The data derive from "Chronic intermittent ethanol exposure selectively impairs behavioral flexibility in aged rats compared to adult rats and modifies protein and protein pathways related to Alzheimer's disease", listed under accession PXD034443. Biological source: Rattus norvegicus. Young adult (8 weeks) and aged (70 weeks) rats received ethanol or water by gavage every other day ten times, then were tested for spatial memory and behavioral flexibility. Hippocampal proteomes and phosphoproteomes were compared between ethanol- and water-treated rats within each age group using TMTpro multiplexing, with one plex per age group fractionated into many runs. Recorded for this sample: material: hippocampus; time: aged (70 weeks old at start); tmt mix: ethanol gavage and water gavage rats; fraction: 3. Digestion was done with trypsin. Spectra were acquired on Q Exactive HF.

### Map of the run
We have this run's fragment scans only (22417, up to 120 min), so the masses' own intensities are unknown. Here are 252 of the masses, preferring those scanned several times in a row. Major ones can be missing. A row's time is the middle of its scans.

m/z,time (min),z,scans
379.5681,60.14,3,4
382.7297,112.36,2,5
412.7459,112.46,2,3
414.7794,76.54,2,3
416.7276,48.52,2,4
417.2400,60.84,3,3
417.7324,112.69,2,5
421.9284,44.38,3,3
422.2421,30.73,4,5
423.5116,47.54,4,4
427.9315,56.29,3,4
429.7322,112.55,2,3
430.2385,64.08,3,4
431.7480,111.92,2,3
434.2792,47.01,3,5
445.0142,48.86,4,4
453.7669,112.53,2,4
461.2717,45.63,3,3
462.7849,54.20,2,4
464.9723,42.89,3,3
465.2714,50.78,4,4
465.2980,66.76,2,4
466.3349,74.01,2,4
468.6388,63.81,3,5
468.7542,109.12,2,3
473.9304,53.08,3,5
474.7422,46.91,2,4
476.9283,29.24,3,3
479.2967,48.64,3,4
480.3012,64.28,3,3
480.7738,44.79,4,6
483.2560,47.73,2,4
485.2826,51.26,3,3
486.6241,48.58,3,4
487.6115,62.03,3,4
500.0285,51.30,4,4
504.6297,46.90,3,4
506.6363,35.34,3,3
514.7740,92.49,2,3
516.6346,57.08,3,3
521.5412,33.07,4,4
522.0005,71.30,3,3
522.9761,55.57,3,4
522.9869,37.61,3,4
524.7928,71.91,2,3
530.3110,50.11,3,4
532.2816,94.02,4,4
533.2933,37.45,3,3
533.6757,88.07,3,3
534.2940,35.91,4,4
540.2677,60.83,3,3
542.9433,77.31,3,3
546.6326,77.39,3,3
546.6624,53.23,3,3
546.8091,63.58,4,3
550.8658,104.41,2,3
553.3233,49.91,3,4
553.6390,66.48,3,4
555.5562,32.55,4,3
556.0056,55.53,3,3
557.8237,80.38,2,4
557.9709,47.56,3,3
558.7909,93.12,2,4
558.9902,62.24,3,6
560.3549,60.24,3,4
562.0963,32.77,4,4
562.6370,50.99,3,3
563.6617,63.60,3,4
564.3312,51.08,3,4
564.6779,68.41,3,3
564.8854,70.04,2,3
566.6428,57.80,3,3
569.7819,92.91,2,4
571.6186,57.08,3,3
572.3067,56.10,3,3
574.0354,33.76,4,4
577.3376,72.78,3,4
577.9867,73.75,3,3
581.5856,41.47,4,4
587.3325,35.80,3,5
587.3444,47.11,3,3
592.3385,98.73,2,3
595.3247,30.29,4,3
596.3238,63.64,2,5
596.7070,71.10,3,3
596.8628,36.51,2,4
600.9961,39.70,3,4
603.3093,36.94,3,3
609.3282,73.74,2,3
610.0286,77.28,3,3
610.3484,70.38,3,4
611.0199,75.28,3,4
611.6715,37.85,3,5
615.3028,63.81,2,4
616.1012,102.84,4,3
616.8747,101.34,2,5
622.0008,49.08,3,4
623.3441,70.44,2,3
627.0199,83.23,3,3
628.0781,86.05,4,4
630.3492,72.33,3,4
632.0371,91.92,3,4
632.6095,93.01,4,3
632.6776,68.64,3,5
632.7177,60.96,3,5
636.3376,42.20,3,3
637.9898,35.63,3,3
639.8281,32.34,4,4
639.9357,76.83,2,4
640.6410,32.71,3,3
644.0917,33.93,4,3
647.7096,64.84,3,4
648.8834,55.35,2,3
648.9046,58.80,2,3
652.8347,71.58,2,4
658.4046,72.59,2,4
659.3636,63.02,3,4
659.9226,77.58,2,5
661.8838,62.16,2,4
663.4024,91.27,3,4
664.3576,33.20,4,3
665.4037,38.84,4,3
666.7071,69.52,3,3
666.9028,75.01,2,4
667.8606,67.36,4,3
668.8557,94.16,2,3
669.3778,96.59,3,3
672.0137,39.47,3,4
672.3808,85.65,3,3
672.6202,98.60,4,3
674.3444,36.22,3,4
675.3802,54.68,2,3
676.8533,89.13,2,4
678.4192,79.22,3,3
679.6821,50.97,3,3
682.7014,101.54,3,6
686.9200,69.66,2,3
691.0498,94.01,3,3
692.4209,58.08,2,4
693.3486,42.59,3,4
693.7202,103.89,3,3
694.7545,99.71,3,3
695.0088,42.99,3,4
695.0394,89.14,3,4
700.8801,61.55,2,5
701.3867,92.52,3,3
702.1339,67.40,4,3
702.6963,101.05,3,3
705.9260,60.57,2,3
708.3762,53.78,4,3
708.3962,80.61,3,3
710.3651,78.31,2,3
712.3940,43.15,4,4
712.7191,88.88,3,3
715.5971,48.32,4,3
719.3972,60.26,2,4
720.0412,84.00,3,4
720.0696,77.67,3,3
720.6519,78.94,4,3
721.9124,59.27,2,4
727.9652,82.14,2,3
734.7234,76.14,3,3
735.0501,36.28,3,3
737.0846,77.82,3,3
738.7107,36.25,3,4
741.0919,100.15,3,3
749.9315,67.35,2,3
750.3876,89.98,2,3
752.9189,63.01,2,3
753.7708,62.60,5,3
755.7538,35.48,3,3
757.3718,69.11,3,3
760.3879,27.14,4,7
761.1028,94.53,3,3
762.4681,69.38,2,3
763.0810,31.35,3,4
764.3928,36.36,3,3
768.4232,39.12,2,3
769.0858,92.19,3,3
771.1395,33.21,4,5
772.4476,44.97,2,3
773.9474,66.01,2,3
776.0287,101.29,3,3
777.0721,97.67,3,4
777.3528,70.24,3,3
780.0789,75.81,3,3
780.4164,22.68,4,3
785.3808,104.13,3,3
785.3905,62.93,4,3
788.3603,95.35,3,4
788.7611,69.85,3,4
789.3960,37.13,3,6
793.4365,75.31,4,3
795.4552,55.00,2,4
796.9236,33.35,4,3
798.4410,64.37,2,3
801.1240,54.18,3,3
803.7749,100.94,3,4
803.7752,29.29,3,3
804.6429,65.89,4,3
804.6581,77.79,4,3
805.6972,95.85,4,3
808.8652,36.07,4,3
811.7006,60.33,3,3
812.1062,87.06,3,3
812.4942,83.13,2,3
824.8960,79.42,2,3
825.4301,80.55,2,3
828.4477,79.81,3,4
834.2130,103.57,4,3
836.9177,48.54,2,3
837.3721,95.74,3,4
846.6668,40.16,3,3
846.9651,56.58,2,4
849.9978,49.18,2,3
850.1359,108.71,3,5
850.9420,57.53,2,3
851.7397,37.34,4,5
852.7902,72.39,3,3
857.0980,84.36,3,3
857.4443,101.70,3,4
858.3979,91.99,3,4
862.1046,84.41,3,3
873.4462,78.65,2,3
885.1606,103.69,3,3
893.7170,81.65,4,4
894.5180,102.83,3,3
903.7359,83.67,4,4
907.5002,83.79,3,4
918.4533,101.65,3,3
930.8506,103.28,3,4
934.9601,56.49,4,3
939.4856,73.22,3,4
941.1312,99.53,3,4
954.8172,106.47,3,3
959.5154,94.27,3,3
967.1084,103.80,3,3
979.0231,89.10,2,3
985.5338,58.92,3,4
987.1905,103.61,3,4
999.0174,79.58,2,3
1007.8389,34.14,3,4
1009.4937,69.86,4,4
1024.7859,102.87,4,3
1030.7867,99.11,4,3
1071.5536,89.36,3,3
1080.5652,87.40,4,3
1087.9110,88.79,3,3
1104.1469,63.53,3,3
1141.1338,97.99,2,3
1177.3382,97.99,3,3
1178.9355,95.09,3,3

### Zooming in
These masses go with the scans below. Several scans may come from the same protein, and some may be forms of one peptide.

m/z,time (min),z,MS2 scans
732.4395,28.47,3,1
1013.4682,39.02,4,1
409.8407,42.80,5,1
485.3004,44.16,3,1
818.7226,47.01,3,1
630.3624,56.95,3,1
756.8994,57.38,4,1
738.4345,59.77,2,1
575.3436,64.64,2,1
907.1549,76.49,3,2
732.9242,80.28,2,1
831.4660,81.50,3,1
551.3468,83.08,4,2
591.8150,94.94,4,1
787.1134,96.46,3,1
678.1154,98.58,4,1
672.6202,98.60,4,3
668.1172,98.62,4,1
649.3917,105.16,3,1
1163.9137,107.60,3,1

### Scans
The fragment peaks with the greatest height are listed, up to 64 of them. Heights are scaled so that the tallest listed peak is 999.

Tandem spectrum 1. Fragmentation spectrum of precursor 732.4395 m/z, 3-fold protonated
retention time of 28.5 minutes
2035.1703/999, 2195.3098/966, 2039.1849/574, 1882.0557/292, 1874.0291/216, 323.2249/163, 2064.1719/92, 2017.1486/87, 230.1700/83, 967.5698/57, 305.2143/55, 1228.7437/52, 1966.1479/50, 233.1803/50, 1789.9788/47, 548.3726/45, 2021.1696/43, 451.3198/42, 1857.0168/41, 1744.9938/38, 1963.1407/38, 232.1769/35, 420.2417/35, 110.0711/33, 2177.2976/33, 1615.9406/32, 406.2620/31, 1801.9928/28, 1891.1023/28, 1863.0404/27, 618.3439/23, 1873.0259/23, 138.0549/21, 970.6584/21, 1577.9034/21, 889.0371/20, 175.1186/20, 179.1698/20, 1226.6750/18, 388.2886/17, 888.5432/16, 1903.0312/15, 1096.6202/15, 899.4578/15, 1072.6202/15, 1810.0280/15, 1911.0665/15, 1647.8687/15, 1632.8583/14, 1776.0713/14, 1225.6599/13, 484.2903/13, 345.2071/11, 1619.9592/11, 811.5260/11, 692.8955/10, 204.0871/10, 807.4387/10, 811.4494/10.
Proposed peptides: {"(+304.21)-DK(+304.21)DEESK(+304.21)K(+304.21)": "very likely"}
From: SWI/SNF-related matrix-associated actin-dependent regulator of chromatin subfamily A member 4 (Smarca4, Q8K1P7)
What each peak is:
m/z 305.21: cleaved tag
m/z 420.24: b_1+
m/z 451.32: y_1+
m/z 484.29: b_3++
m/z 888.54: y_7++
m/z 889.04: y_7++ isotope
m/z 967.57: b_3+
m/z 970.66: y_3+
m/z 1096.62: b_4+
m/z 1225.66: b_5+
m/z 1228.74: y_5+
m/z 1744.99: b_7+
m/z 1776.07: y_7+
m/z 2195.31: p+

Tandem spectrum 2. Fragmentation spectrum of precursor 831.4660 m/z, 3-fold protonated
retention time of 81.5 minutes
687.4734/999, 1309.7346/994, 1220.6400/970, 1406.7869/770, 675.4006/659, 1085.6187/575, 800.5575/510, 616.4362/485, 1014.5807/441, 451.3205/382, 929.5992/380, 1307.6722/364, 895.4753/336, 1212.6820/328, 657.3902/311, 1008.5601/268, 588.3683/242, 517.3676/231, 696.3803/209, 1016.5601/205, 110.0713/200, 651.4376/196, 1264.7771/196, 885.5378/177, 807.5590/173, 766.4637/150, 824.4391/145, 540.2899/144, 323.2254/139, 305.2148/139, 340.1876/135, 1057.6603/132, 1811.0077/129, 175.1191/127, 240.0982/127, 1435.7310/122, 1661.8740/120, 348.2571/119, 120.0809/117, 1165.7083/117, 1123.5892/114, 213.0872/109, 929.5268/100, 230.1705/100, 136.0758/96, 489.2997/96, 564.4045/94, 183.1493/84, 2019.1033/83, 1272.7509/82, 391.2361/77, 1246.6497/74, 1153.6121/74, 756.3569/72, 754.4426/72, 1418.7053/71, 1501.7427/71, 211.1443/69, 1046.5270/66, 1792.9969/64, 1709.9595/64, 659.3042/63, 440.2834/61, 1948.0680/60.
Proposed peptides: {"(+304.21)-VLVALEQQSPDIAQGVHLDR": "near certain"}
From: S-adenosylmethionine synthase isoform type-2 (Mat2a, P18298)
What each peak is:
m/z 110.07: imm. H
m/z 175.12: y_1+
m/z 213.09: int. PD
m/z 305.21: cleaved tag
m/z 517.37: b_2+
m/z 540.29: y_4+
m/z 616.44: b_3+
m/z 687.47: b_4+
m/z 696.38: y_6+
m/z 800.56: b_5+
m/z 824.44: y_7+
m/z 895.48: y_8+
m/z 929.60: b_6+
m/z 1008.56: y_9+
m/z 1057.66: b_7+
m/z 1123.59: y_10+
m/z 1220.64: y_11+
m/z 1272.75: b_9+
m/z 1307.67: y_12+
m/z 1418.71: y_13-NH3+
m/z 1435.73: y_13+

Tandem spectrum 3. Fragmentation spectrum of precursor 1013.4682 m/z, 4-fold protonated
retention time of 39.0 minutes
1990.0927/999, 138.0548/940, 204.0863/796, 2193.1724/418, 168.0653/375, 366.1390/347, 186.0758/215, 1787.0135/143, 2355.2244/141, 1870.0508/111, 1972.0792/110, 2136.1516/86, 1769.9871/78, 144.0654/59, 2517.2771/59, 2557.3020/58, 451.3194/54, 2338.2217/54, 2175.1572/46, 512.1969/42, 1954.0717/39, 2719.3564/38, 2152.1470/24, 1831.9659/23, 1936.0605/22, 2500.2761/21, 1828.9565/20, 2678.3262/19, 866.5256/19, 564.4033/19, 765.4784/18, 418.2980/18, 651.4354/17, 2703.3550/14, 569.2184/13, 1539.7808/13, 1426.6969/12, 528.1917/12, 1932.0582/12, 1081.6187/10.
Proposed peptides: {"(+304.21)-LNSSSQTNSLK(+304.21) with an N-glycan of about 2264 Da, composition not settled": "very likely"}
From: Neuronal pentraxin-1 (Nptx1, P47971)
What each peak is:
m/z 138.05: HexNAc fragment oxonium
m/z 144.07: HexNAc fragment oxonium
m/z 168.07: HexNAc-2H2O oxonium
m/z 186.08: HexNAc-H2O oxonium
m/z 204.09: HexNAc oxonium
m/z 366.14: HexHexNAc oxonium
m/z 418.30: b_1+
m/z 451.32: y_1+
m/z 512.20: HexHexNAcFuc oxonium
m/z 528.19: Hex2HexNAc oxonium
m/z 564.40: y_2+
m/z 651.44: y_3+
m/z 765.48: y_4+
m/z 866.53: y_5+
m/z 1081.62: y_7+
m/z 1787.01: Y0+
m/z 1990.09: Y1+
m/z 2136.15: Y1+Fuc+
m/z 2193.17: Y2+
m/z 2355.22: Y3+
m/z 2517.28: Y4+

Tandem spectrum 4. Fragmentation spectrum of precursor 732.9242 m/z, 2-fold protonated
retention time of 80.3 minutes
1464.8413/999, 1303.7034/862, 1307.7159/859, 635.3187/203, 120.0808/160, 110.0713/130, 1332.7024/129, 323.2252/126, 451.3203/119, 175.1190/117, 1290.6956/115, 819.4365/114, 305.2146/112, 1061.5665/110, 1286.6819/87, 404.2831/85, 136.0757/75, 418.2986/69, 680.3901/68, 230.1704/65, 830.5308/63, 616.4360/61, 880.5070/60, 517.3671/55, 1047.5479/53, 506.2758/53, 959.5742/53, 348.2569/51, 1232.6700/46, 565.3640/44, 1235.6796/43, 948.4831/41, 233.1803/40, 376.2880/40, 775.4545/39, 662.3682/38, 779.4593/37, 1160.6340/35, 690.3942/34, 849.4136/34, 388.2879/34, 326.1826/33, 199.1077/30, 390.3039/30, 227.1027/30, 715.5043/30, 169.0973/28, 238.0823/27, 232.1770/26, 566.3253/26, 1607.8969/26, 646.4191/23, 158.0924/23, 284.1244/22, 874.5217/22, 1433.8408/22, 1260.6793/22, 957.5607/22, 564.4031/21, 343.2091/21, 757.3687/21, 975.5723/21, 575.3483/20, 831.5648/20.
Proposed peptides: {"(+304.21)-VLVVDQ(+0.98)LSMR": "near certain"}
From: Syntaxin-binding protein 1 (Stxbp1, P61765)
What each peak is:
m/z 158.09: y_1-NH3+
m/z 175.12: y_1+
m/z 305.21: cleaved tag
m/z 376.29: a_1+
m/z 404.28: b_1+
m/z 506.28: y_4+
m/z 517.37: b_2+
m/z 616.44: b_3+
m/z 635.32: y_5+
m/z 715.50: b_4+
m/z 830.53: b_5+
m/z 849.41: y_7+
m/z 948.48: y_8+
m/z 959.57: b_6+
m/z 1061.57: y_9+
m/z 1464.84: p+

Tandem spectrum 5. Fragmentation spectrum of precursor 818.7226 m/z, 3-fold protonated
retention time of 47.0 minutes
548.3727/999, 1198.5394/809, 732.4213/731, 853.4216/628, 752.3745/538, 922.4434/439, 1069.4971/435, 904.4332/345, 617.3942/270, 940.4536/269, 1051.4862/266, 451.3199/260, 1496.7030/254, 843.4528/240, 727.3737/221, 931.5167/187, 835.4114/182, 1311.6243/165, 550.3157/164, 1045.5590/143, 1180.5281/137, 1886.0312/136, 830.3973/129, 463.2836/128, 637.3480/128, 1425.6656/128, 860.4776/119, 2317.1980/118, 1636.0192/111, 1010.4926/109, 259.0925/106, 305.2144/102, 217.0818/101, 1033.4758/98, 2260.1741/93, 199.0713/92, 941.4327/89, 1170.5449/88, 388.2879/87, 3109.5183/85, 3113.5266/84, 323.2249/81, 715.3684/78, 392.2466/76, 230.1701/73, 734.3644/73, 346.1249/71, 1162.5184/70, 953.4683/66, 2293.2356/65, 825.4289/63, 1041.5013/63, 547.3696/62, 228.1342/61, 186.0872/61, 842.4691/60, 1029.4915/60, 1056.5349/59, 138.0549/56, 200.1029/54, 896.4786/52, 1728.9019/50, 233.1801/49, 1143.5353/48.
Proposed peptides: {"(+304.21)-SASSDTSEELNAQDS(+79.97)PK(+304.21)": "near certain"}
From: Na(+)/H(+) exchange regulatory cofactor NHE-RF1 (Nherf1, Q9JJ19)
What each peak is:
m/z 186.09: int. NA
m/z 199.07: int. DT-H2O
m/z 200.10: int. AQ
m/z 217.08: int. DT
m/z 228.13: int. LN
m/z 259.09: int. EE
m/z 305.21: cleaved tag
m/z 346.12: int. SEE
m/z 392.25: b_1+
m/z 451.32: y_1+
m/z 463.28: b_2+
m/z 548.37: y_2+
m/z 550.32: b_3+
m/z 617.39: y_3-H3PO4+
m/z 637.35: b_4+
m/z 715.37: y_3+
m/z 732.42: y_4-H3PO4+
m/z 734.36: b_5-H2O+
m/z 752.37: b_5+
m/z 825.43: a_6+
m/z 830.40: y_4+
m/z 835.41: b_6-H2O+
m/z 853.42: b_6+
m/z 860.48: y_5-H3PO4+
m/z 922.44: b_7-H2O+
m/z 931.52: y_6-H3PO4+
m/z 940.45: b_7+
m/z 941.43: y_5-NH3+
m/z 1029.49: y_6+
m/z 1041.50: a_8+
m/z 1045.56: y_7-H3PO4+
m/z 1051.49: b_8-H2O+
m/z 1069.50: b_8+
m/z 1143.54: y_7+
m/z 1170.54: a_9+
m/z 1180.53: b_9-H2O+
m/z 1198.54: b_9+
m/z 1311.62: b_10+
m/z 1425.67: b_11+
m/z 1496.70: b_12+

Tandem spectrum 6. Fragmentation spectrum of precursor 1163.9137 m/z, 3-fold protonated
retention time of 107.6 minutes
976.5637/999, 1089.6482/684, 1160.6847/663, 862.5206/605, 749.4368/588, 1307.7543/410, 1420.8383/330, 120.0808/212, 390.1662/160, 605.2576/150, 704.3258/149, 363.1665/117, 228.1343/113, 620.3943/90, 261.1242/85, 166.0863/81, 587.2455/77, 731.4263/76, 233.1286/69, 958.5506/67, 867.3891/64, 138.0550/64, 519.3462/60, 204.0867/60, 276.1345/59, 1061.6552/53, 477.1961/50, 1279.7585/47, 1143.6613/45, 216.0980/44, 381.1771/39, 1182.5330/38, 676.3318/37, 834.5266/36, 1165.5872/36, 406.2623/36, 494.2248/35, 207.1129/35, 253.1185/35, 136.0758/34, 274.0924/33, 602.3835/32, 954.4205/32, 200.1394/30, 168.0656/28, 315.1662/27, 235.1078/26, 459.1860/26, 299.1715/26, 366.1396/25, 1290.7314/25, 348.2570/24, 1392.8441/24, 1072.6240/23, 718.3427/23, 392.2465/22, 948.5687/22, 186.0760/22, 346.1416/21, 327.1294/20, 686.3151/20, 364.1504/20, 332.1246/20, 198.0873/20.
Proposed peptides: {"(+304.21)-TLTEINIAFLPYESQVYSLDSADSFQSF": "very likely"}
From: Syntaxin-binding protein 1 (Stxbp1, P61765)
What each peak is:
m/z 120.08: imm. F
m/z 136.08: imm. Y
m/z 166.09: y_1+
m/z 198.09: int. SQ-H2O
m/z 200.14: int. IN-CO
m/z 216.10: int. SQ
m/z 228.13: int. IN
m/z 233.13: int. PY-CO
m/z 235.11: y_2-H2O+
m/z 253.12: y_2+
m/z 261.12: int. PY
m/z 276.13: int. FQ
m/z 299.17: int. NIA
m/z 315.17: int. SQV
m/z 363.17: y_3-H2O+
m/z 364.15: y_3-NH3+
m/z 381.18: y_3+
m/z 390.17: int. PYE
m/z 406.26: b_1+
m/z 477.20: int. PYES
m/z 519.35: b_2+
m/z 602.38: b_3-H2O+
m/z 605.26: int. PYESQ
m/z 620.39: b_3+
m/z 704.33: int. PYESQV
m/z 731.43: b_4-H2O+
m/z 749.44: b_4+
m/z 834.53: a_5+
m/z 862.52: b_5+
m/z 948.57: a_6+
m/z 958.55: b_6-H2O+
m/z 976.56: b_6+
m/z 1061.66: a_7+
m/z 1072.62: b_7-NH3+
m/z 1089.65: b_7+
m/z 1143.66: b_8-NH3+
m/z 1160.68: b_8+
m/z 1279.76: a_9+
m/z 1290.73: b_9-NH3+
m/z 1307.75: b_9+
m/z 1392.84: a_10+
m/z 1420.84: b_10+

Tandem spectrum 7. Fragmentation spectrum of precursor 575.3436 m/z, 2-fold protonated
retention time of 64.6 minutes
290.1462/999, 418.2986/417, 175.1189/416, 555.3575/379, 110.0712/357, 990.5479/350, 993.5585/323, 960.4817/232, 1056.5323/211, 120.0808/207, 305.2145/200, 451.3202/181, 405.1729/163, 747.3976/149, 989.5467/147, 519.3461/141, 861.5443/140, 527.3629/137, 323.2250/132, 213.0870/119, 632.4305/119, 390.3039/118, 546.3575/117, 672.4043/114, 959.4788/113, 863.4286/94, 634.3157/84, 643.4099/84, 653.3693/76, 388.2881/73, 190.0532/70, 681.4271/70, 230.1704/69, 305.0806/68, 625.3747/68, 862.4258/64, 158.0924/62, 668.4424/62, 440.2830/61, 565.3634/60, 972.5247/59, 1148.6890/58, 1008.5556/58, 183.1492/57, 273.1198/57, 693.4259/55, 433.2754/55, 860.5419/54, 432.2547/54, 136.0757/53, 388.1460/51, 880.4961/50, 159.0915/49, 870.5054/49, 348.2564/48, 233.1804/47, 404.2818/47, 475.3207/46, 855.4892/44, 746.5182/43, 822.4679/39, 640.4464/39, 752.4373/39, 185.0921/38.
Proposed peptides: {"(+304.21)-TLIIDDR": "very likely"}
From: [Pyruvate dehydrogenase [acetyl-transferring]]-phosphatase 2, mitochondrial (Pdp2, O88484)
What each peak is:
m/z 158.09: y_1-NH3+
m/z 175.12: y_1+
m/z 273.12: y_2-NH3+
m/z 290.15: y_2+
m/z 305.21: cleaved tag
m/z 388.15: y_3-NH3+
m/z 405.17: y_3+
m/z 519.35: b_2+
m/z 632.43: b_3+
m/z 860.54: b_5+

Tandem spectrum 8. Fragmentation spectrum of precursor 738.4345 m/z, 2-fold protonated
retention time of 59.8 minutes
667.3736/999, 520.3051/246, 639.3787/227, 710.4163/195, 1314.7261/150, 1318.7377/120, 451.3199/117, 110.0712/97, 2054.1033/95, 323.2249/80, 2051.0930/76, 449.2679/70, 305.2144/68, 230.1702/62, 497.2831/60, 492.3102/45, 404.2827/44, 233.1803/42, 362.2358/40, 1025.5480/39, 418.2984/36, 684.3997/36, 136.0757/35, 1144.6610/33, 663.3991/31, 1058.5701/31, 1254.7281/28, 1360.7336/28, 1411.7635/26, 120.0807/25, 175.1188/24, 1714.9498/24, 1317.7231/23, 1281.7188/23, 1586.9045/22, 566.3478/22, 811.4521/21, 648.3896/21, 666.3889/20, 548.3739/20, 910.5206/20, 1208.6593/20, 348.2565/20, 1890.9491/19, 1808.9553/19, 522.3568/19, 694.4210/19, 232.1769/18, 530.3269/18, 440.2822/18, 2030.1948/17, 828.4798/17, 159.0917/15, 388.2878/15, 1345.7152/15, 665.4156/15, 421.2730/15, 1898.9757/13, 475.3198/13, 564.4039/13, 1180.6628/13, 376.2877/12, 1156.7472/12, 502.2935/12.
Proposed peptides: {"(+304.21)-LTEYVDK(+304.21)": "very likely"}
From: Polypeptide N-acetylgalactosaminyltransferase (Galnt18, A0A8J8XFR5)
What each peak is:
m/z 136.08: imm. Y
m/z 305.21: cleaved tag
m/z 418.30: b_1+
m/z 451.32: y_1+
m/z 566.35: y_2+
m/z 648.39: b_3+
m/z 665.42: y_3+
m/z 811.45: b_4+
m/z 828.48: y_4+
m/z 910.52: b_5+
m/z 1025.55: b_6+
m/z 1058.57: y_6+

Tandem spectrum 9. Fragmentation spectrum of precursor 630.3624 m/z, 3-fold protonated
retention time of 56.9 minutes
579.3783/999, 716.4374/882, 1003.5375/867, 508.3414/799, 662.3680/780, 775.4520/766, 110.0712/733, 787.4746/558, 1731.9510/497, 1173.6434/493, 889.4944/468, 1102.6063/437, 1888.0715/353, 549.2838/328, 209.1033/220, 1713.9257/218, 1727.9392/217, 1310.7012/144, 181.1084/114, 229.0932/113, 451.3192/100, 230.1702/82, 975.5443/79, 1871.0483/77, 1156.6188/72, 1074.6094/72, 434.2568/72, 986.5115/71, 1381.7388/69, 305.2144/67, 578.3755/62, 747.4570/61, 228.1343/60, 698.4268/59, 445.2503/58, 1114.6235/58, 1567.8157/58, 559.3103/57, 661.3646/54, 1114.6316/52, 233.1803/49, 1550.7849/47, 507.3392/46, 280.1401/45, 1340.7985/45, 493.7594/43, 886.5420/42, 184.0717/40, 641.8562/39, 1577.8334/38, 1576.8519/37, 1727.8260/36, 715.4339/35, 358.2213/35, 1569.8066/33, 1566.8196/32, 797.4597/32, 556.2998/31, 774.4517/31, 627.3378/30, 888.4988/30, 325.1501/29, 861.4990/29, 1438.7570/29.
Proposed peptides: {"(+304.21)-EDLLNNVAHAGK(+304.21)": "near certain"}
From: 4-aminobutyrate aminotransferase, mitochondrial (Abat, P50554)
What each peak is:
m/z 110.07: imm. H
m/z 181.11: int. AH-CO
m/z 209.10: int. AH
m/z 228.13: int. LN
m/z 229.09: int. NN
m/z 280.14: int. AHA
m/z 305.21: cleaved tag
m/z 434.26: b_1+
m/z 451.32: y_1+
m/z 508.34: y_2+
m/z 549.28: b_2+
m/z 579.38: y_3+
m/z 662.37: b_3+
m/z 698.43: y_4-H2O+
m/z 716.44: y_4+
m/z 747.46: a_4+
m/z 775.45: b_4+
m/z 787.47: y_5+
m/z 861.50: a_5+
m/z 886.54: y_6+
m/z 889.49: b_5+
m/z 975.54: a_6+
m/z 986.51: b_6-NH3+
m/z 1003.54: b_6+
m/z 1074.61: a_7+
m/z 1102.61: b_7+
m/z 1114.63: y_8+
m/z 1156.62: b_8-NH3+
m/z 1173.64: b_8+
m/z 1310.70: b_9+
m/z 1340.80: y_10+
m/z 1381.74: b_10+
m/z 1438.76: b_11+

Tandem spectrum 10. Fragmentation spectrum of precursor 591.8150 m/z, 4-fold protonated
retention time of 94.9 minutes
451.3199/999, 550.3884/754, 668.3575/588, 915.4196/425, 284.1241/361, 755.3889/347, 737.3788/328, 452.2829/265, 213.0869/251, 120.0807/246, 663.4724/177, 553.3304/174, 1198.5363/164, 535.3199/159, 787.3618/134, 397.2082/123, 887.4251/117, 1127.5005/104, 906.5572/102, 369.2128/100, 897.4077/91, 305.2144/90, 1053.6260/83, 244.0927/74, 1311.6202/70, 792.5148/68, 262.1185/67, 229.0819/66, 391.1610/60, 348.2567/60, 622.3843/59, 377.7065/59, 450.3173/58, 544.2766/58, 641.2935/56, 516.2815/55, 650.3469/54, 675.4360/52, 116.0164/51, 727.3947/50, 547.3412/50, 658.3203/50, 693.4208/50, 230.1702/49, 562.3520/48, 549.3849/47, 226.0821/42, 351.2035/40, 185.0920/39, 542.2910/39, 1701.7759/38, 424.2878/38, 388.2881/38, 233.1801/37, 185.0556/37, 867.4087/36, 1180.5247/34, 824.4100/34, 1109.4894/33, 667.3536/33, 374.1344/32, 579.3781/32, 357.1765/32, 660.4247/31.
Proposed peptides: {"(+304.21)-FTDSC(+57.02)PDALFNELVK(+304.21)": "near certain"}
From: Syntaxin-binding protein 1 (Stxbp1, P61765)
What each peak is:
m/z 120.08: imm. F
m/z 185.09: int. PD-CO
m/z 213.09: int. PD
m/z 226.08: int. NE-H2O
m/z 244.09: int. NE
m/z 262.12: int. FN
m/z 284.12: int. PDA
m/z 305.21: cleaved tag
m/z 357.18: int. NEL
m/z 391.16: int. FNE
m/z 397.21: int. PDAL
m/z 424.29: a_1+
m/z 451.32: y_1+
m/z 452.28: b_1+
m/z 535.32: b_2-H2O+
m/z 544.28: int. PDALF
m/z 550.39: y_2+
m/z 553.33: b_2+
m/z 650.35: b_3-H2O+
m/z 658.32: int. PDALFN
m/z 663.47: y_3+
m/z 668.36: b_3+
m/z 727.39: a_4+
m/z 737.38: b_4-H2O+
m/z 755.39: b_4+
m/z 792.51: y_4+
m/z 887.43: a_5+
m/z 897.41: b_5-H2O+
m/z 906.56: y_5+
m/z 915.42: b_5+
m/z 1053.63: y_6+
m/z 1109.49: b_7-H2O+
m/z 1127.50: b_7+
m/z 1180.52: b_8-H2O+
m/z 1198.54: b_8+
m/z 1311.62: b_9+
m/z 1701.78: b_12+

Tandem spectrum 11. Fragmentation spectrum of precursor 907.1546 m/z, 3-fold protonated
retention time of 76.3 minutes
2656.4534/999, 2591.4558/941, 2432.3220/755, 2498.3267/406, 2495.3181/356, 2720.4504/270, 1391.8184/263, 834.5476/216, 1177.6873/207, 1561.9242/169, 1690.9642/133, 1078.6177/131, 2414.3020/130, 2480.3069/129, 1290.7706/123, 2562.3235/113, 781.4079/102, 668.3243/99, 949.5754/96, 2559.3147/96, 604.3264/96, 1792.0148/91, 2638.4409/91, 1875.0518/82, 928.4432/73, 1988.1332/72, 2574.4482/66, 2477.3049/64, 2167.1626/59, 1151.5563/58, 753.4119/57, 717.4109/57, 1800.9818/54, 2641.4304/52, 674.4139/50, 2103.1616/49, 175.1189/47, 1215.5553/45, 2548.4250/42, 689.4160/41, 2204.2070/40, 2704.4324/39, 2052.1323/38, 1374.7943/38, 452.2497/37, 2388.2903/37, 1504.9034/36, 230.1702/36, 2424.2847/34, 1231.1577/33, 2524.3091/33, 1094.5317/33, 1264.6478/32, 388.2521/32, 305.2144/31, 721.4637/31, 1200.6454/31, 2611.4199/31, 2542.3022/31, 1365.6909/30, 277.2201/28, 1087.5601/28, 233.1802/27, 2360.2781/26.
Proposed peptides: {"(+304.21)-M(+15.99)TDIM(+15.99)TEGITIVEDINK(+304.21)R": "near certain"}
From: Syntaxin-binding protein 1 (Stxbp1, P61765)
What each peak is:
m/z 175.12: y_1+
m/z 305.21: cleaved tag
m/z 452.25: b_1+
m/z 604.33: b_3-CH4SO+
m/z 668.32: b_3+
m/z 717.41: b_4-CH4SO+
m/z 721.46: y_3+
m/z 753.41: a_4+
m/z 781.41: b_4+
m/z 834.55: y_4+
m/z 928.44: b_5+
m/z 949.58: y_5+
m/z 1078.62: y_6+
m/z 1094.53: b_7-CH4SO+
m/z 1151.56: b_8-CH4SO+
m/z 1177.69: y_7+
m/z 1215.56: b_8+
m/z 1264.65: b_17-NH3++
m/z 1290.77: y_8+
m/z 1365.69: b_10-CH4SO+
m/z 1374.79: y_9-NH3+
m/z 1391.82: y_9+
m/z 1504.90: y_10+
m/z 1561.92: y_11+
m/z 1690.96: y_12+
m/z 1792.01: y_13+
m/z 1875.05: y_14-CH4SO+
m/z 1988.13: y_15-CH4SO+
m/z 2052.13: y_15+
m/z 2103.16: y_16-CH4SO+
m/z 2167.16: y_16+
m/z 2204.21: y_17-CH4SO+

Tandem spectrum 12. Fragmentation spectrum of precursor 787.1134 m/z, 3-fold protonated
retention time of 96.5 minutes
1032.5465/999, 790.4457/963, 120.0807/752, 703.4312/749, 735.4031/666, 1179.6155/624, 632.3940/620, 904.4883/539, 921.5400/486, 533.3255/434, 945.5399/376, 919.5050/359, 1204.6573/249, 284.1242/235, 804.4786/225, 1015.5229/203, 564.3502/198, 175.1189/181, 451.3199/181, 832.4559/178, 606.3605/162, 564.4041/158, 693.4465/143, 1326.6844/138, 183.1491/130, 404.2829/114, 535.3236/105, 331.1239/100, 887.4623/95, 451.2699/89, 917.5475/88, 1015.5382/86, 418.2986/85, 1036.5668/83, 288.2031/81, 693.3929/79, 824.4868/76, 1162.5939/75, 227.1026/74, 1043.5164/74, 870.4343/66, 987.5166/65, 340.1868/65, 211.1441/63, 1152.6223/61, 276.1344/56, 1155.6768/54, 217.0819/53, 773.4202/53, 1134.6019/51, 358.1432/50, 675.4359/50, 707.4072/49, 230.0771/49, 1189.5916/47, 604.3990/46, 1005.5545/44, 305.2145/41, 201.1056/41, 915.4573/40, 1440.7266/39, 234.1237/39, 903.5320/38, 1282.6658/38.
Proposed peptides: {"(+304.21)-VMAEPIPLPADPMELK(+304.21)": "near certain"}
From: Surfeit locus protein 1 (Surf4, A0A8L2UMZ7)
What each peak is:
m/z 284.12: int. PAD
m/z 305.21: cleaved tag
m/z 340.19: int. EPI
m/z 358.14: int. PME
m/z 404.28: b_1+
m/z 451.32: y_1+
m/z 535.32: b_2+
m/z 564.40: y_2+
m/z 606.36: b_3+
m/z 675.44: y_3-H2O+
m/z 693.45: y_3+
m/z 707.41: a_4+
m/z 735.40: b_4+
m/z 824.49: y_4+
m/z 832.46: b_5+
m/z 903.53: y_5-H2O+
m/z 904.49: y_14-NH3++
m/z 917.55: a_6+
m/z 921.54: y_5+
m/z 945.54: b_6+
m/z 1036.57: y_6+
m/z 1155.68: b_8+
m/z 1204.66: y_8+
Further peaks fit a co-eluting peptide: (+304.21)-LDVATDNFFQNPELYIR, charge 3, m/z 787.08; its peaks: y_1+ 175.12, y_2+ 288.20, y_3+ 451.27, b_2+ 533.33, y_4+ 564.35, b_3+ 632.39, y_5+ 693.39, b_4+ 703.43, y_6+ 790.45, b_5+ 804.48, b_6+ 919.51, y_8+ 1032.55, y_9+ 1179.62, y_10+ 1326.68, y_11+ 1440.73

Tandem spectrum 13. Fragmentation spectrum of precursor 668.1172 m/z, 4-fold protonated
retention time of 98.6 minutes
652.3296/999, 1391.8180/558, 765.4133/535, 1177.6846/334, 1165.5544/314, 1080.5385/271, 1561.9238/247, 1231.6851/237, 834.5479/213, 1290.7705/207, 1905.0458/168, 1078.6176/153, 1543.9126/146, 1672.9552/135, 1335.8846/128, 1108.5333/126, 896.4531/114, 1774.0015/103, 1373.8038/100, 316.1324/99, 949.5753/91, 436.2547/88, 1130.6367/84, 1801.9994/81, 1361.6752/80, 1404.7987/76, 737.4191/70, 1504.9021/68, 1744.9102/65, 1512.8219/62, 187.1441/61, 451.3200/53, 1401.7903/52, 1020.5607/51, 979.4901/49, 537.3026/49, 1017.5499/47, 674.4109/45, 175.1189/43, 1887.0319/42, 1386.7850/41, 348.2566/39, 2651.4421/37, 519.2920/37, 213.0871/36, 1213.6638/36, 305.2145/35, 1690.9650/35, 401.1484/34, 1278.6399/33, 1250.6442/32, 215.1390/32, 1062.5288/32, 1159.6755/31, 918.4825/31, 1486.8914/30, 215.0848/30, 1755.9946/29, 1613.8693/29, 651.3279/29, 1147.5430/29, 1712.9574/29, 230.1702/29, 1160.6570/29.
Against scan 11, the neutral mass is about 50.00 Da lighter. Shared peaks include that scan's y_5+, y_6+, y_7+, y_8+, y_9+, y_10+, y_11+ and y_12+. Moved by the same mass: scan 11's b_8+ to 1165.55.
Proposed peptides: {"(+304.21)-MTDIMT(-18.01)EGITIVEDINK(+304.21)R": "very likely", "(+304.21)-MTDIMTE(-18.01)GITIVEDINK(+304.21)R": "long shot"}
From: Syntaxin-binding protein 1 (Stxbp1, P61765)
What each peak is (top candidate):
m/z 175.12: y_1+
m/z 187.14: int. IT-CO
m/z 213.09: int. T(-18.01)E
m/z 215.08: int. MT(-18.01)
m/z 215.14: int. IT
m/z 305.21: cleaved tag
m/z 401.15: int. MT(-18.01)EG
m/z 436.25: b_1+
m/z 519.29: b_2-H2O+
m/z 537.30: b_2+
m/z 652.33: b_3+
m/z 737.42: a_4+
m/z 765.41: b_4+
m/z 834.55: y_4+
m/z 896.45: b_5+
m/z 949.58: y_5+
m/z 979.49: b_6+
m/z 1078.62: y_6+
m/z 1080.54: a_7+
m/z 1108.53: b_7+
m/z 1147.54: b_8-H2O+
m/z 1159.68: y_7-H2O+
m/z 1160.66: y_7-NH3+
m/z 1165.55: b_8+
m/z 1177.68: y_7+
m/z 1250.64: a_9+
m/z 1278.64: b_9+
m/z 1290.77: y_8+
m/z 1361.68: b_10-H2O+
m/z 1373.80: y_9-H2O+
m/z 1391.82: y_9+
m/z 1486.89: y_10-H2O+
m/z 1504.90: y_10+
m/z 1543.91: y_11-H2O+
m/z 1561.92: y_11+
m/z 1672.96: y_12-H2O+
m/z 1690.97: y_12+
m/z 1755.99: y_13-H2O+
m/z 1774.00: y_13+
m/z 1887.03: y_14-H2O+
m/z 1905.05: y_14+

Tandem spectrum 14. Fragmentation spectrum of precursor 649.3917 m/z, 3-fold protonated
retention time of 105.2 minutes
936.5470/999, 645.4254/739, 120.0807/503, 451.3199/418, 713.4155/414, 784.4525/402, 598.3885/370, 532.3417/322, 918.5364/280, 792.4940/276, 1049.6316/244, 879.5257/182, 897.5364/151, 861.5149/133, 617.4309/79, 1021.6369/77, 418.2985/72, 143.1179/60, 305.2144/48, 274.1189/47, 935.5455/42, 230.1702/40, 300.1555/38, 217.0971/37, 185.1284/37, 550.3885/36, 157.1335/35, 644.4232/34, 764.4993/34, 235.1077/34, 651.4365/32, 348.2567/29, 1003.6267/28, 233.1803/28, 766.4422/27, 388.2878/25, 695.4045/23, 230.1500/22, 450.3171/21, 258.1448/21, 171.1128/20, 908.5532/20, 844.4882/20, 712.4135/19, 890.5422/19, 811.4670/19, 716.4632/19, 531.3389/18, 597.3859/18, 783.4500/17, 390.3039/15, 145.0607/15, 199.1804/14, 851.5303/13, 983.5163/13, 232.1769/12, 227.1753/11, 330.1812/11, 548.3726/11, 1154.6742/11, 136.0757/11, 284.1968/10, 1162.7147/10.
Proposed peptides: {"(+304.21)-LNIFSGILADFK(+304.21)": "near certain"}
From: 4-aminobutyrate aminotransferase, mitochondrial (Abat, P50554)
What each peak is:
m/z 120.08: imm. F
m/z 143.12: int. GI-CO
m/z 145.06: int. SG
m/z 157.13: int. LA-CO
m/z 171.11: int. GI
m/z 185.13: int. LA
m/z 199.18: int. IL-CO
m/z 217.10: int. FS-H2O
m/z 227.18: int. IL
m/z 235.11: int. FS
m/z 258.14: int. SGI
m/z 284.20: int. GIL
m/z 300.16: int. LAD
m/z 305.21: cleaved tag
m/z 390.30: a_1+
m/z 418.30: b_1+
m/z 451.32: y_1+
m/z 532.34: b_2+
m/z 598.39: y_2+
m/z 617.43: a_3+
m/z 645.43: b_3+
m/z 695.40: y_3-H2O+
m/z 713.42: y_3+
m/z 764.50: a_4+
m/z 766.44: y_4-H2O+
m/z 784.45: y_4+
m/z 792.49: b_4+
m/z 851.53: a_5+
m/z 861.51: b_5-H2O+
m/z 879.53: b_5+
m/z 897.54: y_5+
m/z 908.55: a_6+
m/z 918.54: b_6-H2O+
m/z 936.55: b_6+
m/z 1021.64: a_7+
m/z 1049.63: b_7+
m/z 1154.67: y_8+
m/z 1162.71: b_8+

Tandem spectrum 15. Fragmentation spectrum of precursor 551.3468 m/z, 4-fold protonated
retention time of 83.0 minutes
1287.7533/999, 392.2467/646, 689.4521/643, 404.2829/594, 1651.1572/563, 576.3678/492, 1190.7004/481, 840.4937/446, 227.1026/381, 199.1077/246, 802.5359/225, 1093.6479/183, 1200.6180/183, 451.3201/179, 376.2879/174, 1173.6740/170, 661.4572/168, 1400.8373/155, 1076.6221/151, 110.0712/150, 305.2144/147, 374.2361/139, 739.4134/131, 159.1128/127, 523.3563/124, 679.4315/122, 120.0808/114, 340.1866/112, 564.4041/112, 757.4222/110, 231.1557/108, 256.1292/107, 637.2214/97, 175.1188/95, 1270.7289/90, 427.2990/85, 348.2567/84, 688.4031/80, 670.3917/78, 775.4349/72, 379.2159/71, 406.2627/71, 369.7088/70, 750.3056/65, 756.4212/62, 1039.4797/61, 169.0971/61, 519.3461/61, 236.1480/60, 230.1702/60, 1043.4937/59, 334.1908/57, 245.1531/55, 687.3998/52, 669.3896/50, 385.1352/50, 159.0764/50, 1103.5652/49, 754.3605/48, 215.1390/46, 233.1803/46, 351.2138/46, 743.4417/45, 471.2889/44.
Proposed peptides: {"(+304.21)-TLGLILPPPRPPLAVTSR": "near certain"}
From: Adhesion G protein-coupled receptor B2 (Adgrb2, D3ZN99)
What each peak is:
m/z 175.12: y_1+
m/z 305.21: cleaved tag
m/z 351.21: int. PPR
m/z 406.26: b_1+
m/z 519.35: b_2+
m/z 576.37: b_3+
m/z 661.46: a_4+
m/z 689.45: b_4+
m/z 743.44: y_7+
m/z 802.54: b_5+
m/z 840.49: y_8+
m/z 1076.62: y_10-NH3+
m/z 1093.65: y_10+
m/z 1173.67: y_11-NH3+
m/z 1190.70: y_11+
m/z 1270.73: y_12-NH3+
m/z 1287.75: y_12+
m/z 1400.84: y_13+

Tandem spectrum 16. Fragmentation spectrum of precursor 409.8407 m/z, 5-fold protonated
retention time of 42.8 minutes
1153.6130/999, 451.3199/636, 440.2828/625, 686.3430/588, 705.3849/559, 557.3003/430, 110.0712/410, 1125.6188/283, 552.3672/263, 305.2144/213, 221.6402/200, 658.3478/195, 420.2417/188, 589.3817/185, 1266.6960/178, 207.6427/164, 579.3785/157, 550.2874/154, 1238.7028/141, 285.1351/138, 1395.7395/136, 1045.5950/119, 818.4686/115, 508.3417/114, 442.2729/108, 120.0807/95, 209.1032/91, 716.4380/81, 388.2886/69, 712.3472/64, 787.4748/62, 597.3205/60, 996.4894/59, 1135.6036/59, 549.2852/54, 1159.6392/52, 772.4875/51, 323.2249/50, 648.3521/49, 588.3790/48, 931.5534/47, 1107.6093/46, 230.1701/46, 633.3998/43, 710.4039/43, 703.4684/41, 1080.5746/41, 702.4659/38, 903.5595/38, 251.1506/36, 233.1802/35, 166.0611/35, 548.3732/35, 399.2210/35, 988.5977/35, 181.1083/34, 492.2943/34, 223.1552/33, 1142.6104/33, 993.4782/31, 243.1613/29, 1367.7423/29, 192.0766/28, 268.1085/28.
Compared with scan 9, the neutral mass is about 156.10 Da heavier. Shared peaks include that scan's y_1+, y_2+, y_3+, y_4+ and y_5+. Shifted by that mass: scan 9's b_2+ to 705.38 (b_3+ here), b_3+ to 818.47 (b_4+ here), b_4+ to 931.55 (b_5+ here), b_5+ to 1045.60 (b_6+ here), b_6+ to 1159.64 (b_7+ here).
Proposed peptides: {"(+304.21)-REDLLNNVAHAGK(+304.21)": "near certain"}
From: 4-aminobutyrate aminotransferase, mitochondrial (Abat, P50554)
What each peak is:
m/z 110.07: imm. H
m/z 305.21: cleaved tag
m/z 451.32: y_1+
m/z 508.34: y_2+
m/z 579.38: y_3+
m/z 705.38: b_3+
m/z 716.44: y_4+
m/z 787.47: y_5+
m/z 818.47: b_4+
m/z 903.56: a_5+
m/z 931.55: b_5+
m/z 1045.60: b_6+
m/z 1142.61: b_7-NH3+
m/z 1159.64: b_7+

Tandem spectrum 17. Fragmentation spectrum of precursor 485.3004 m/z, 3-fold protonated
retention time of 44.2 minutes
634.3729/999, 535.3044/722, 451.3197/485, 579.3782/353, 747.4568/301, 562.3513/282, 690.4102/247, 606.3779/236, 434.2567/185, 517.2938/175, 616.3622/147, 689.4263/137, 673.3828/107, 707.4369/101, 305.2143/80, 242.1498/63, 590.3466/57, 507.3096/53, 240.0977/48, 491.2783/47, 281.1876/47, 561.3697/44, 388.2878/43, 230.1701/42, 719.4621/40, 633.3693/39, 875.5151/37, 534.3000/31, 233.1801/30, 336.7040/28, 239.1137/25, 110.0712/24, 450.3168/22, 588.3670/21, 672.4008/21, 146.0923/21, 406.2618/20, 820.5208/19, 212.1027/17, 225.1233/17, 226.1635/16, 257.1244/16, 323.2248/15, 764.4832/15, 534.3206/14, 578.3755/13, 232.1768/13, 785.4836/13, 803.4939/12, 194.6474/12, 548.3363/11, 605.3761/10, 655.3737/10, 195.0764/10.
Proposed peptides: {"(+304.21)-ETVLQQK(+304.21)": "near certain"}
From: Neuronal pentraxin-1 (Nptx1, P47971)
What each peak is:
m/z 226.16: y_1++
m/z 242.15: int. LQ
m/z 257.12: int. QQ
m/z 305.21: cleaved tag
m/z 406.26: a_1+
m/z 434.26: b_1+
m/z 451.32: y_1+
m/z 507.31: a_2+
m/z 517.29: b_2-H2O+
m/z 535.30: b_2+
m/z 561.37: y_2-H2O+
m/z 562.35: y_2-NH3+
m/z 579.38: y_2+
m/z 606.38: a_3+
m/z 616.36: b_3-H2O+
m/z 634.37: b_3+
m/z 689.43: y_3-H2O+
m/z 690.41: y_3-NH3+
m/z 707.44: y_3+
m/z 719.46: a_4+
m/z 747.46: b_4+
m/z 803.49: y_4-NH3+
m/z 820.52: y_4+
m/z 875.52: b_5+

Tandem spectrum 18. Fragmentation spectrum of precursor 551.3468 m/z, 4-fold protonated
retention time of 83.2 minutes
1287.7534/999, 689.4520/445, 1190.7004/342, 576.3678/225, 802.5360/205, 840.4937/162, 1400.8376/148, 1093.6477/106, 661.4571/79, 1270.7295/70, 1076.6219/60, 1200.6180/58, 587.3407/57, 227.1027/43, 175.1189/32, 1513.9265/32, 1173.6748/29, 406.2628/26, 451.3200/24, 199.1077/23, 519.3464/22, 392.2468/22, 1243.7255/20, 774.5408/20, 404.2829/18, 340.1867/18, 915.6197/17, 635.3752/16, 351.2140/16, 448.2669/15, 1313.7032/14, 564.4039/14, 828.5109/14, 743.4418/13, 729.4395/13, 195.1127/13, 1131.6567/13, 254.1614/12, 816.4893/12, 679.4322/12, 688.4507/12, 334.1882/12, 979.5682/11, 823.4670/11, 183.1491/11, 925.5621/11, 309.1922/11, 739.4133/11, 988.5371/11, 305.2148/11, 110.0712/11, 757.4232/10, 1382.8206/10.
The same precursor as scan 15 and at about the same time. The peaks in common include scan 15's b_5+, y_1+, y_7+, y_8+, y_10+, y_11+, y_12+ and y_13+.
Proposed peptides: {"(+304.21)-TLGLILPPPRPPLAVTSR": "near certain"}
From: Adhesion G protein-coupled receptor B2 (Adgrb2, D3ZN99)
What each peak is:
m/z 175.12: y_1+
m/z 195.11: int. PP
m/z 254.16: int. PR
m/z 305.21: cleaved tag
m/z 351.21: int. PPR
m/z 406.26: b_1+
m/z 448.27: int. PPPR
m/z 519.35: b_2+
m/z 576.37: b_3+
m/z 587.34: y_11-NH3++
m/z 635.38: y_12-H2O++
m/z 661.46: a_4+
m/z 689.45: b_4+
m/z 743.44: y_7+
m/z 774.54: a_5+
m/z 802.54: b_5+
m/z 823.47: y_8-NH3+
m/z 840.49: y_8+
m/z 915.62: b_6+
m/z 979.57: y_9-NH3+
m/z 1076.62: y_10-NH3+
m/z 1093.65: y_10+
m/z 1173.67: y_11-NH3+
m/z 1190.70: y_11+
m/z 1270.73: y_12-NH3+
m/z 1287.75: y_12+
m/z 1382.82: y_13-H2O+
m/z 1400.84: y_13+
m/z 1513.93: y_14+

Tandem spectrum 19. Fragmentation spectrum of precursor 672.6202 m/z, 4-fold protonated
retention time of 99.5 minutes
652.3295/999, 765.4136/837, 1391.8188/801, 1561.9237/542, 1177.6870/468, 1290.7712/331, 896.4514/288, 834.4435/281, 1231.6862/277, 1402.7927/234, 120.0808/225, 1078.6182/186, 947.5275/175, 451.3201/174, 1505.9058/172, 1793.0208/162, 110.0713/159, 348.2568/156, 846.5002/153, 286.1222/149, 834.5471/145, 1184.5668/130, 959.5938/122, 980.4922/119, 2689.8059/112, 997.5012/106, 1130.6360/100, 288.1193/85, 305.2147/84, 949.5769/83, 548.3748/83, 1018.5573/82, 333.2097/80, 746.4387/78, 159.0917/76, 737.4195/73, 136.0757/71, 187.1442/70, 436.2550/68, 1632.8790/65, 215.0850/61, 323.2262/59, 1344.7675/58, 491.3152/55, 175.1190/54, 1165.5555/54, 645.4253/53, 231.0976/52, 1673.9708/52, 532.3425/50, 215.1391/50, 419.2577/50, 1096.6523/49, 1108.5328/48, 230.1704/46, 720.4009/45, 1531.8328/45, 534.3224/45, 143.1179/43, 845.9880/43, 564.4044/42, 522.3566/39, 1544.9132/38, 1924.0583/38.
Compared with scan 13, the neutral mass is about 18.01 Da heavier. Recurring here: that scan's y_1+, y_4+, y_5+, y_6+, y_7+, y_8+, y_9+ and y_11+. Moved by the same mass: that scan's b_6+ to 997.50.
Proposed peptides: {"(+304.21)-MTDIMTEGITIVEDINK(+304.21)R": "near certain"}
From: Syntaxin-binding protein 1 (Stxbp1, P61765)
What each peak is:
m/z 175.12: y_1+
m/z 187.14: int. IT-CO
m/z 215.14: int. IT
m/z 231.10: int. TE
m/z 288.12: int. TEG
m/z 305.21: cleaved tag
m/z 436.26: b_1+
m/z 652.33: b_3+
m/z 737.42: a_4+
m/z 765.41: b_4+
m/z 834.55: y_4+
m/z 845.99: y_12++
m/z 896.45: b_5+
m/z 949.58: y_5+
m/z 997.50: b_6+
m/z 1078.62: y_6+
m/z 1108.53: b_7-H2O+
m/z 1165.56: b_8-H2O+
m/z 1177.69: y_7+
m/z 1290.77: y_8+
m/z 1391.82: y_9+
m/z 1561.92: y_11+

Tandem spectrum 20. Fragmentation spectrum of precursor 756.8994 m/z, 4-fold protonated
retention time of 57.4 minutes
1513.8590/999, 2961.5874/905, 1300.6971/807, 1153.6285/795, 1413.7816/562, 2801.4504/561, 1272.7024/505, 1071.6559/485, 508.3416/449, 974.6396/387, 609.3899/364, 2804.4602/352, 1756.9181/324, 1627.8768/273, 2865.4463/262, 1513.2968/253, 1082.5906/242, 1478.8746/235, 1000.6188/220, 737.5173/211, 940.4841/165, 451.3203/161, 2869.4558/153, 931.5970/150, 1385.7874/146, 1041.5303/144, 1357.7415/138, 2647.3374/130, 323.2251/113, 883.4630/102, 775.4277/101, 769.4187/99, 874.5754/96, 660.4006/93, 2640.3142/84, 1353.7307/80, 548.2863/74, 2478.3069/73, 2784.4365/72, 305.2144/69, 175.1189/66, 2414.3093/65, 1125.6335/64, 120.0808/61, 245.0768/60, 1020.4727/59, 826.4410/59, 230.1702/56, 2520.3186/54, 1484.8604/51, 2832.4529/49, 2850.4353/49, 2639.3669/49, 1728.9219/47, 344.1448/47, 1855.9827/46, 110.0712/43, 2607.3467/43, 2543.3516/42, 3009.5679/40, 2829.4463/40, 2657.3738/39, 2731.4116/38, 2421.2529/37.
Proposed peptides: {"(+304.21)-K(+304.21)HGC(+47.98)AFLVDEVQTGGGC(+57.02)TGK(+304.21)": "very likely"}
From: 4-aminobutyrate aminotransferase, mitochondrial (Abat, P50554)
What each peak is:
m/z 110.07: imm. H
m/z 120.08: imm. F
m/z 245.08: int. DE
m/z 305.21: cleaved tag
m/z 344.14: int. VDE
m/z 451.32: y_1+
m/z 508.34: y_2+
m/z 609.39: y_3+
m/z 737.52: b_1+
m/z 769.42: y_4+
m/z 826.44: y_5+
m/z 874.58: b_2+
m/z 883.46: y_6+
m/z 931.60: b_3+
m/z 940.48: y_7+
m/z 1041.53: y_8+
m/z 1082.59: b_4+
m/z 1125.63: a_5+
m/z 1153.63: b_5+
m/z 1272.70: a_6+
m/z 1300.70: b_6+
m/z 1385.79: a_7+
m/z 1413.78: b_7+
m/z 1627.88: b_9+
m/z 1728.92: a_10+
m/z 1756.92: b_10+
m/z 1855.98: b_11+

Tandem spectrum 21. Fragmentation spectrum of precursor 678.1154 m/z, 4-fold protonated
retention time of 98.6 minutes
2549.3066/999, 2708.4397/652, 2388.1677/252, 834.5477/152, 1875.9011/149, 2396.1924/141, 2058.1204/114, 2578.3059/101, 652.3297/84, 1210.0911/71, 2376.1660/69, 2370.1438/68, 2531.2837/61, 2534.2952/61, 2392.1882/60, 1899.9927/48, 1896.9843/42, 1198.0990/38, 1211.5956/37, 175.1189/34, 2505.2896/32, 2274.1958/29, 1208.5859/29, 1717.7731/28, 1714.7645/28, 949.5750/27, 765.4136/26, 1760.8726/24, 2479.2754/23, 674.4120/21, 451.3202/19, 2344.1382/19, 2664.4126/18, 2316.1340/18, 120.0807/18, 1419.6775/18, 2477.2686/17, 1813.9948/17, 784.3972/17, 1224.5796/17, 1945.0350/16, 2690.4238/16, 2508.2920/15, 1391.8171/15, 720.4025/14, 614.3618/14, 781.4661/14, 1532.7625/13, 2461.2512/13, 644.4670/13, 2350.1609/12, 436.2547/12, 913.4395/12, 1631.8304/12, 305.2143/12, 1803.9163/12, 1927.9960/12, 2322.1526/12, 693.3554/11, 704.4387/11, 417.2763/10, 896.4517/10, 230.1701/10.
Compared with scan 19, this peptide measures about 21.98 Da heavier. Recurring here: that scan's b_1+, b_3+, b_4+, b_5+, y_1+, y_4+, y_5+ and y_9+.
Proposed peptides: {"(+304.21)-MTDIMTEGITIVEDINK(+304.21)R, carrying a sodium ion in place of a proton (+21.982 Da) at an undetermined site": "very likely"}
From: Syntaxin-binding protein 1 (Stxbp1, P61765)
What each peak is:
m/z 175.12: y_1+
m/z 305.21: cleaved tag
m/z 436.25: b_1+
m/z 652.33: b_3+
m/z 704.44: y_3-NH3+
m/z 765.41: b_4+
m/z 781.47: y_11++
m/z 834.55: y_4+
m/z 896.45: b_5+
m/z 949.58: y_5+
m/z 1391.82: y_9+
m/z 1419.68: b_10+
m/z 1532.76: b_11+
m/z 1631.83: b_12+
m/z 1760.87: b_13+
m/z 1813.99: y_13+
m/z 1875.90: b_14+
m/z 1928.00: y_14-NH3+
m/z 1945.04: y_14+
m/z 2058.12: y_15+
m/z 2274.20: y_17+

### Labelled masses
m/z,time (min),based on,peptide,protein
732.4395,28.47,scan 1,(+304.21)-DK(+304.21)DEESK(+304.21)K(+304.21),Smarca4
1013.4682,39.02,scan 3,"(+304.21)-LNSSSQTNSLK(+304.21) with an N-glycan of about 2264 Da, composition not settled",Nptx1
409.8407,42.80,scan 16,(+304.21)-REDLLNNVAHAGK(+304.21),Abat
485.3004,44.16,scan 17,(+304.21)-ETVLQQK(+304.21),Nptx1
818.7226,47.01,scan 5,(+304.21)-SASSDTSEELNAQDS(+79.97)PK(+304.21),Nherf1
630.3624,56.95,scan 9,(+304.21)-EDLLNNVAHAGK(+304.21),Abat
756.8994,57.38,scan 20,(+304.21)-K(+304.21)HGC(+47.98)AFLVDEVQTGGGC(+57.02)TGK(+304.21),Abat
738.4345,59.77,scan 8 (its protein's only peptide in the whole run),(+304.21)-LTEYVDK(+304.21),Galnt18 (rests on one peptide)
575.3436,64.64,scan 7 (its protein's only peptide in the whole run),(+304.21)-TLIIDDR,Pdp2 (rests on one peptide)
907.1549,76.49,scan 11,(+304.21)-M(+15.99)TDIM(+15.99)TEGITIVEDINK(+304.21)R,Stxbp1
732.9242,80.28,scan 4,(+304.21)-VLVVDQ(+0.98)LSMR,Stxbp1
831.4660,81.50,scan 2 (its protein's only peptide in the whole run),(+304.21)-VLVALEQQSPDIAQGVHLDR,Mat2a (rests on one peptide)
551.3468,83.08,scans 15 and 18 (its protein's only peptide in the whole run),(+304.21)-TLGLILPPPRPPLAVTSR,Adgrb2 (rests on one peptide)
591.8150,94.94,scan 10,(+304.21)-FTDSC(+57.02)PDALFNELVK(+304.21),Stxbp1
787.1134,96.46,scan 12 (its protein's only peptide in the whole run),(+304.21)-VMAEPIPLPADPMELK(+304.21),Surf4 (rests on one peptide)
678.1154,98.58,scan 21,(+304.21)-MTDIMTEGITIVEDINK(+304.21)R with a sodium ion in place of a proton (+21.982 Da); the site is not settled,Stxbp1
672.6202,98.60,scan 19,(+304.21)-MTDIMTEGITIVEDINK(+304.21)R,Stxbp1
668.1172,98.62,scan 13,(+304.21)-MTDIMT(-18.01)EGITIVEDINK(+304.21)R (site uncertain),Stxbp1
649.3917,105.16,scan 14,(+304.21)-LNIFSGILADFK(+304.21),Abat
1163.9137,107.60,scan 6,(+304.21)-TLTEINIAFLPYESQVYSLDSADSFQSF,Stxbp1

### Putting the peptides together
- Scans 3 and 17: 2 peptides of Neuronal pentraxin-1 (Nptx1, P47971). These scans cover residues 63-69 and 153-163 of its 432 residues.
- Scans 4, 6, 10, 11, 13, 19 and 21: 4 peptides of Syntaxin-binding protein 1 (Stxbp1, P61765). These scans cover residues 30-39, 47-64, 106-120 and 129-156 of its 594 residues.
- Scans 9, 14, 16 and 20: 4 peptides of 4-aminobutyrate aminotransferase, mitochondrial (Abat, P50554). These scans cover residues 318-337, 401-413 and 489-500 of its 500 residues.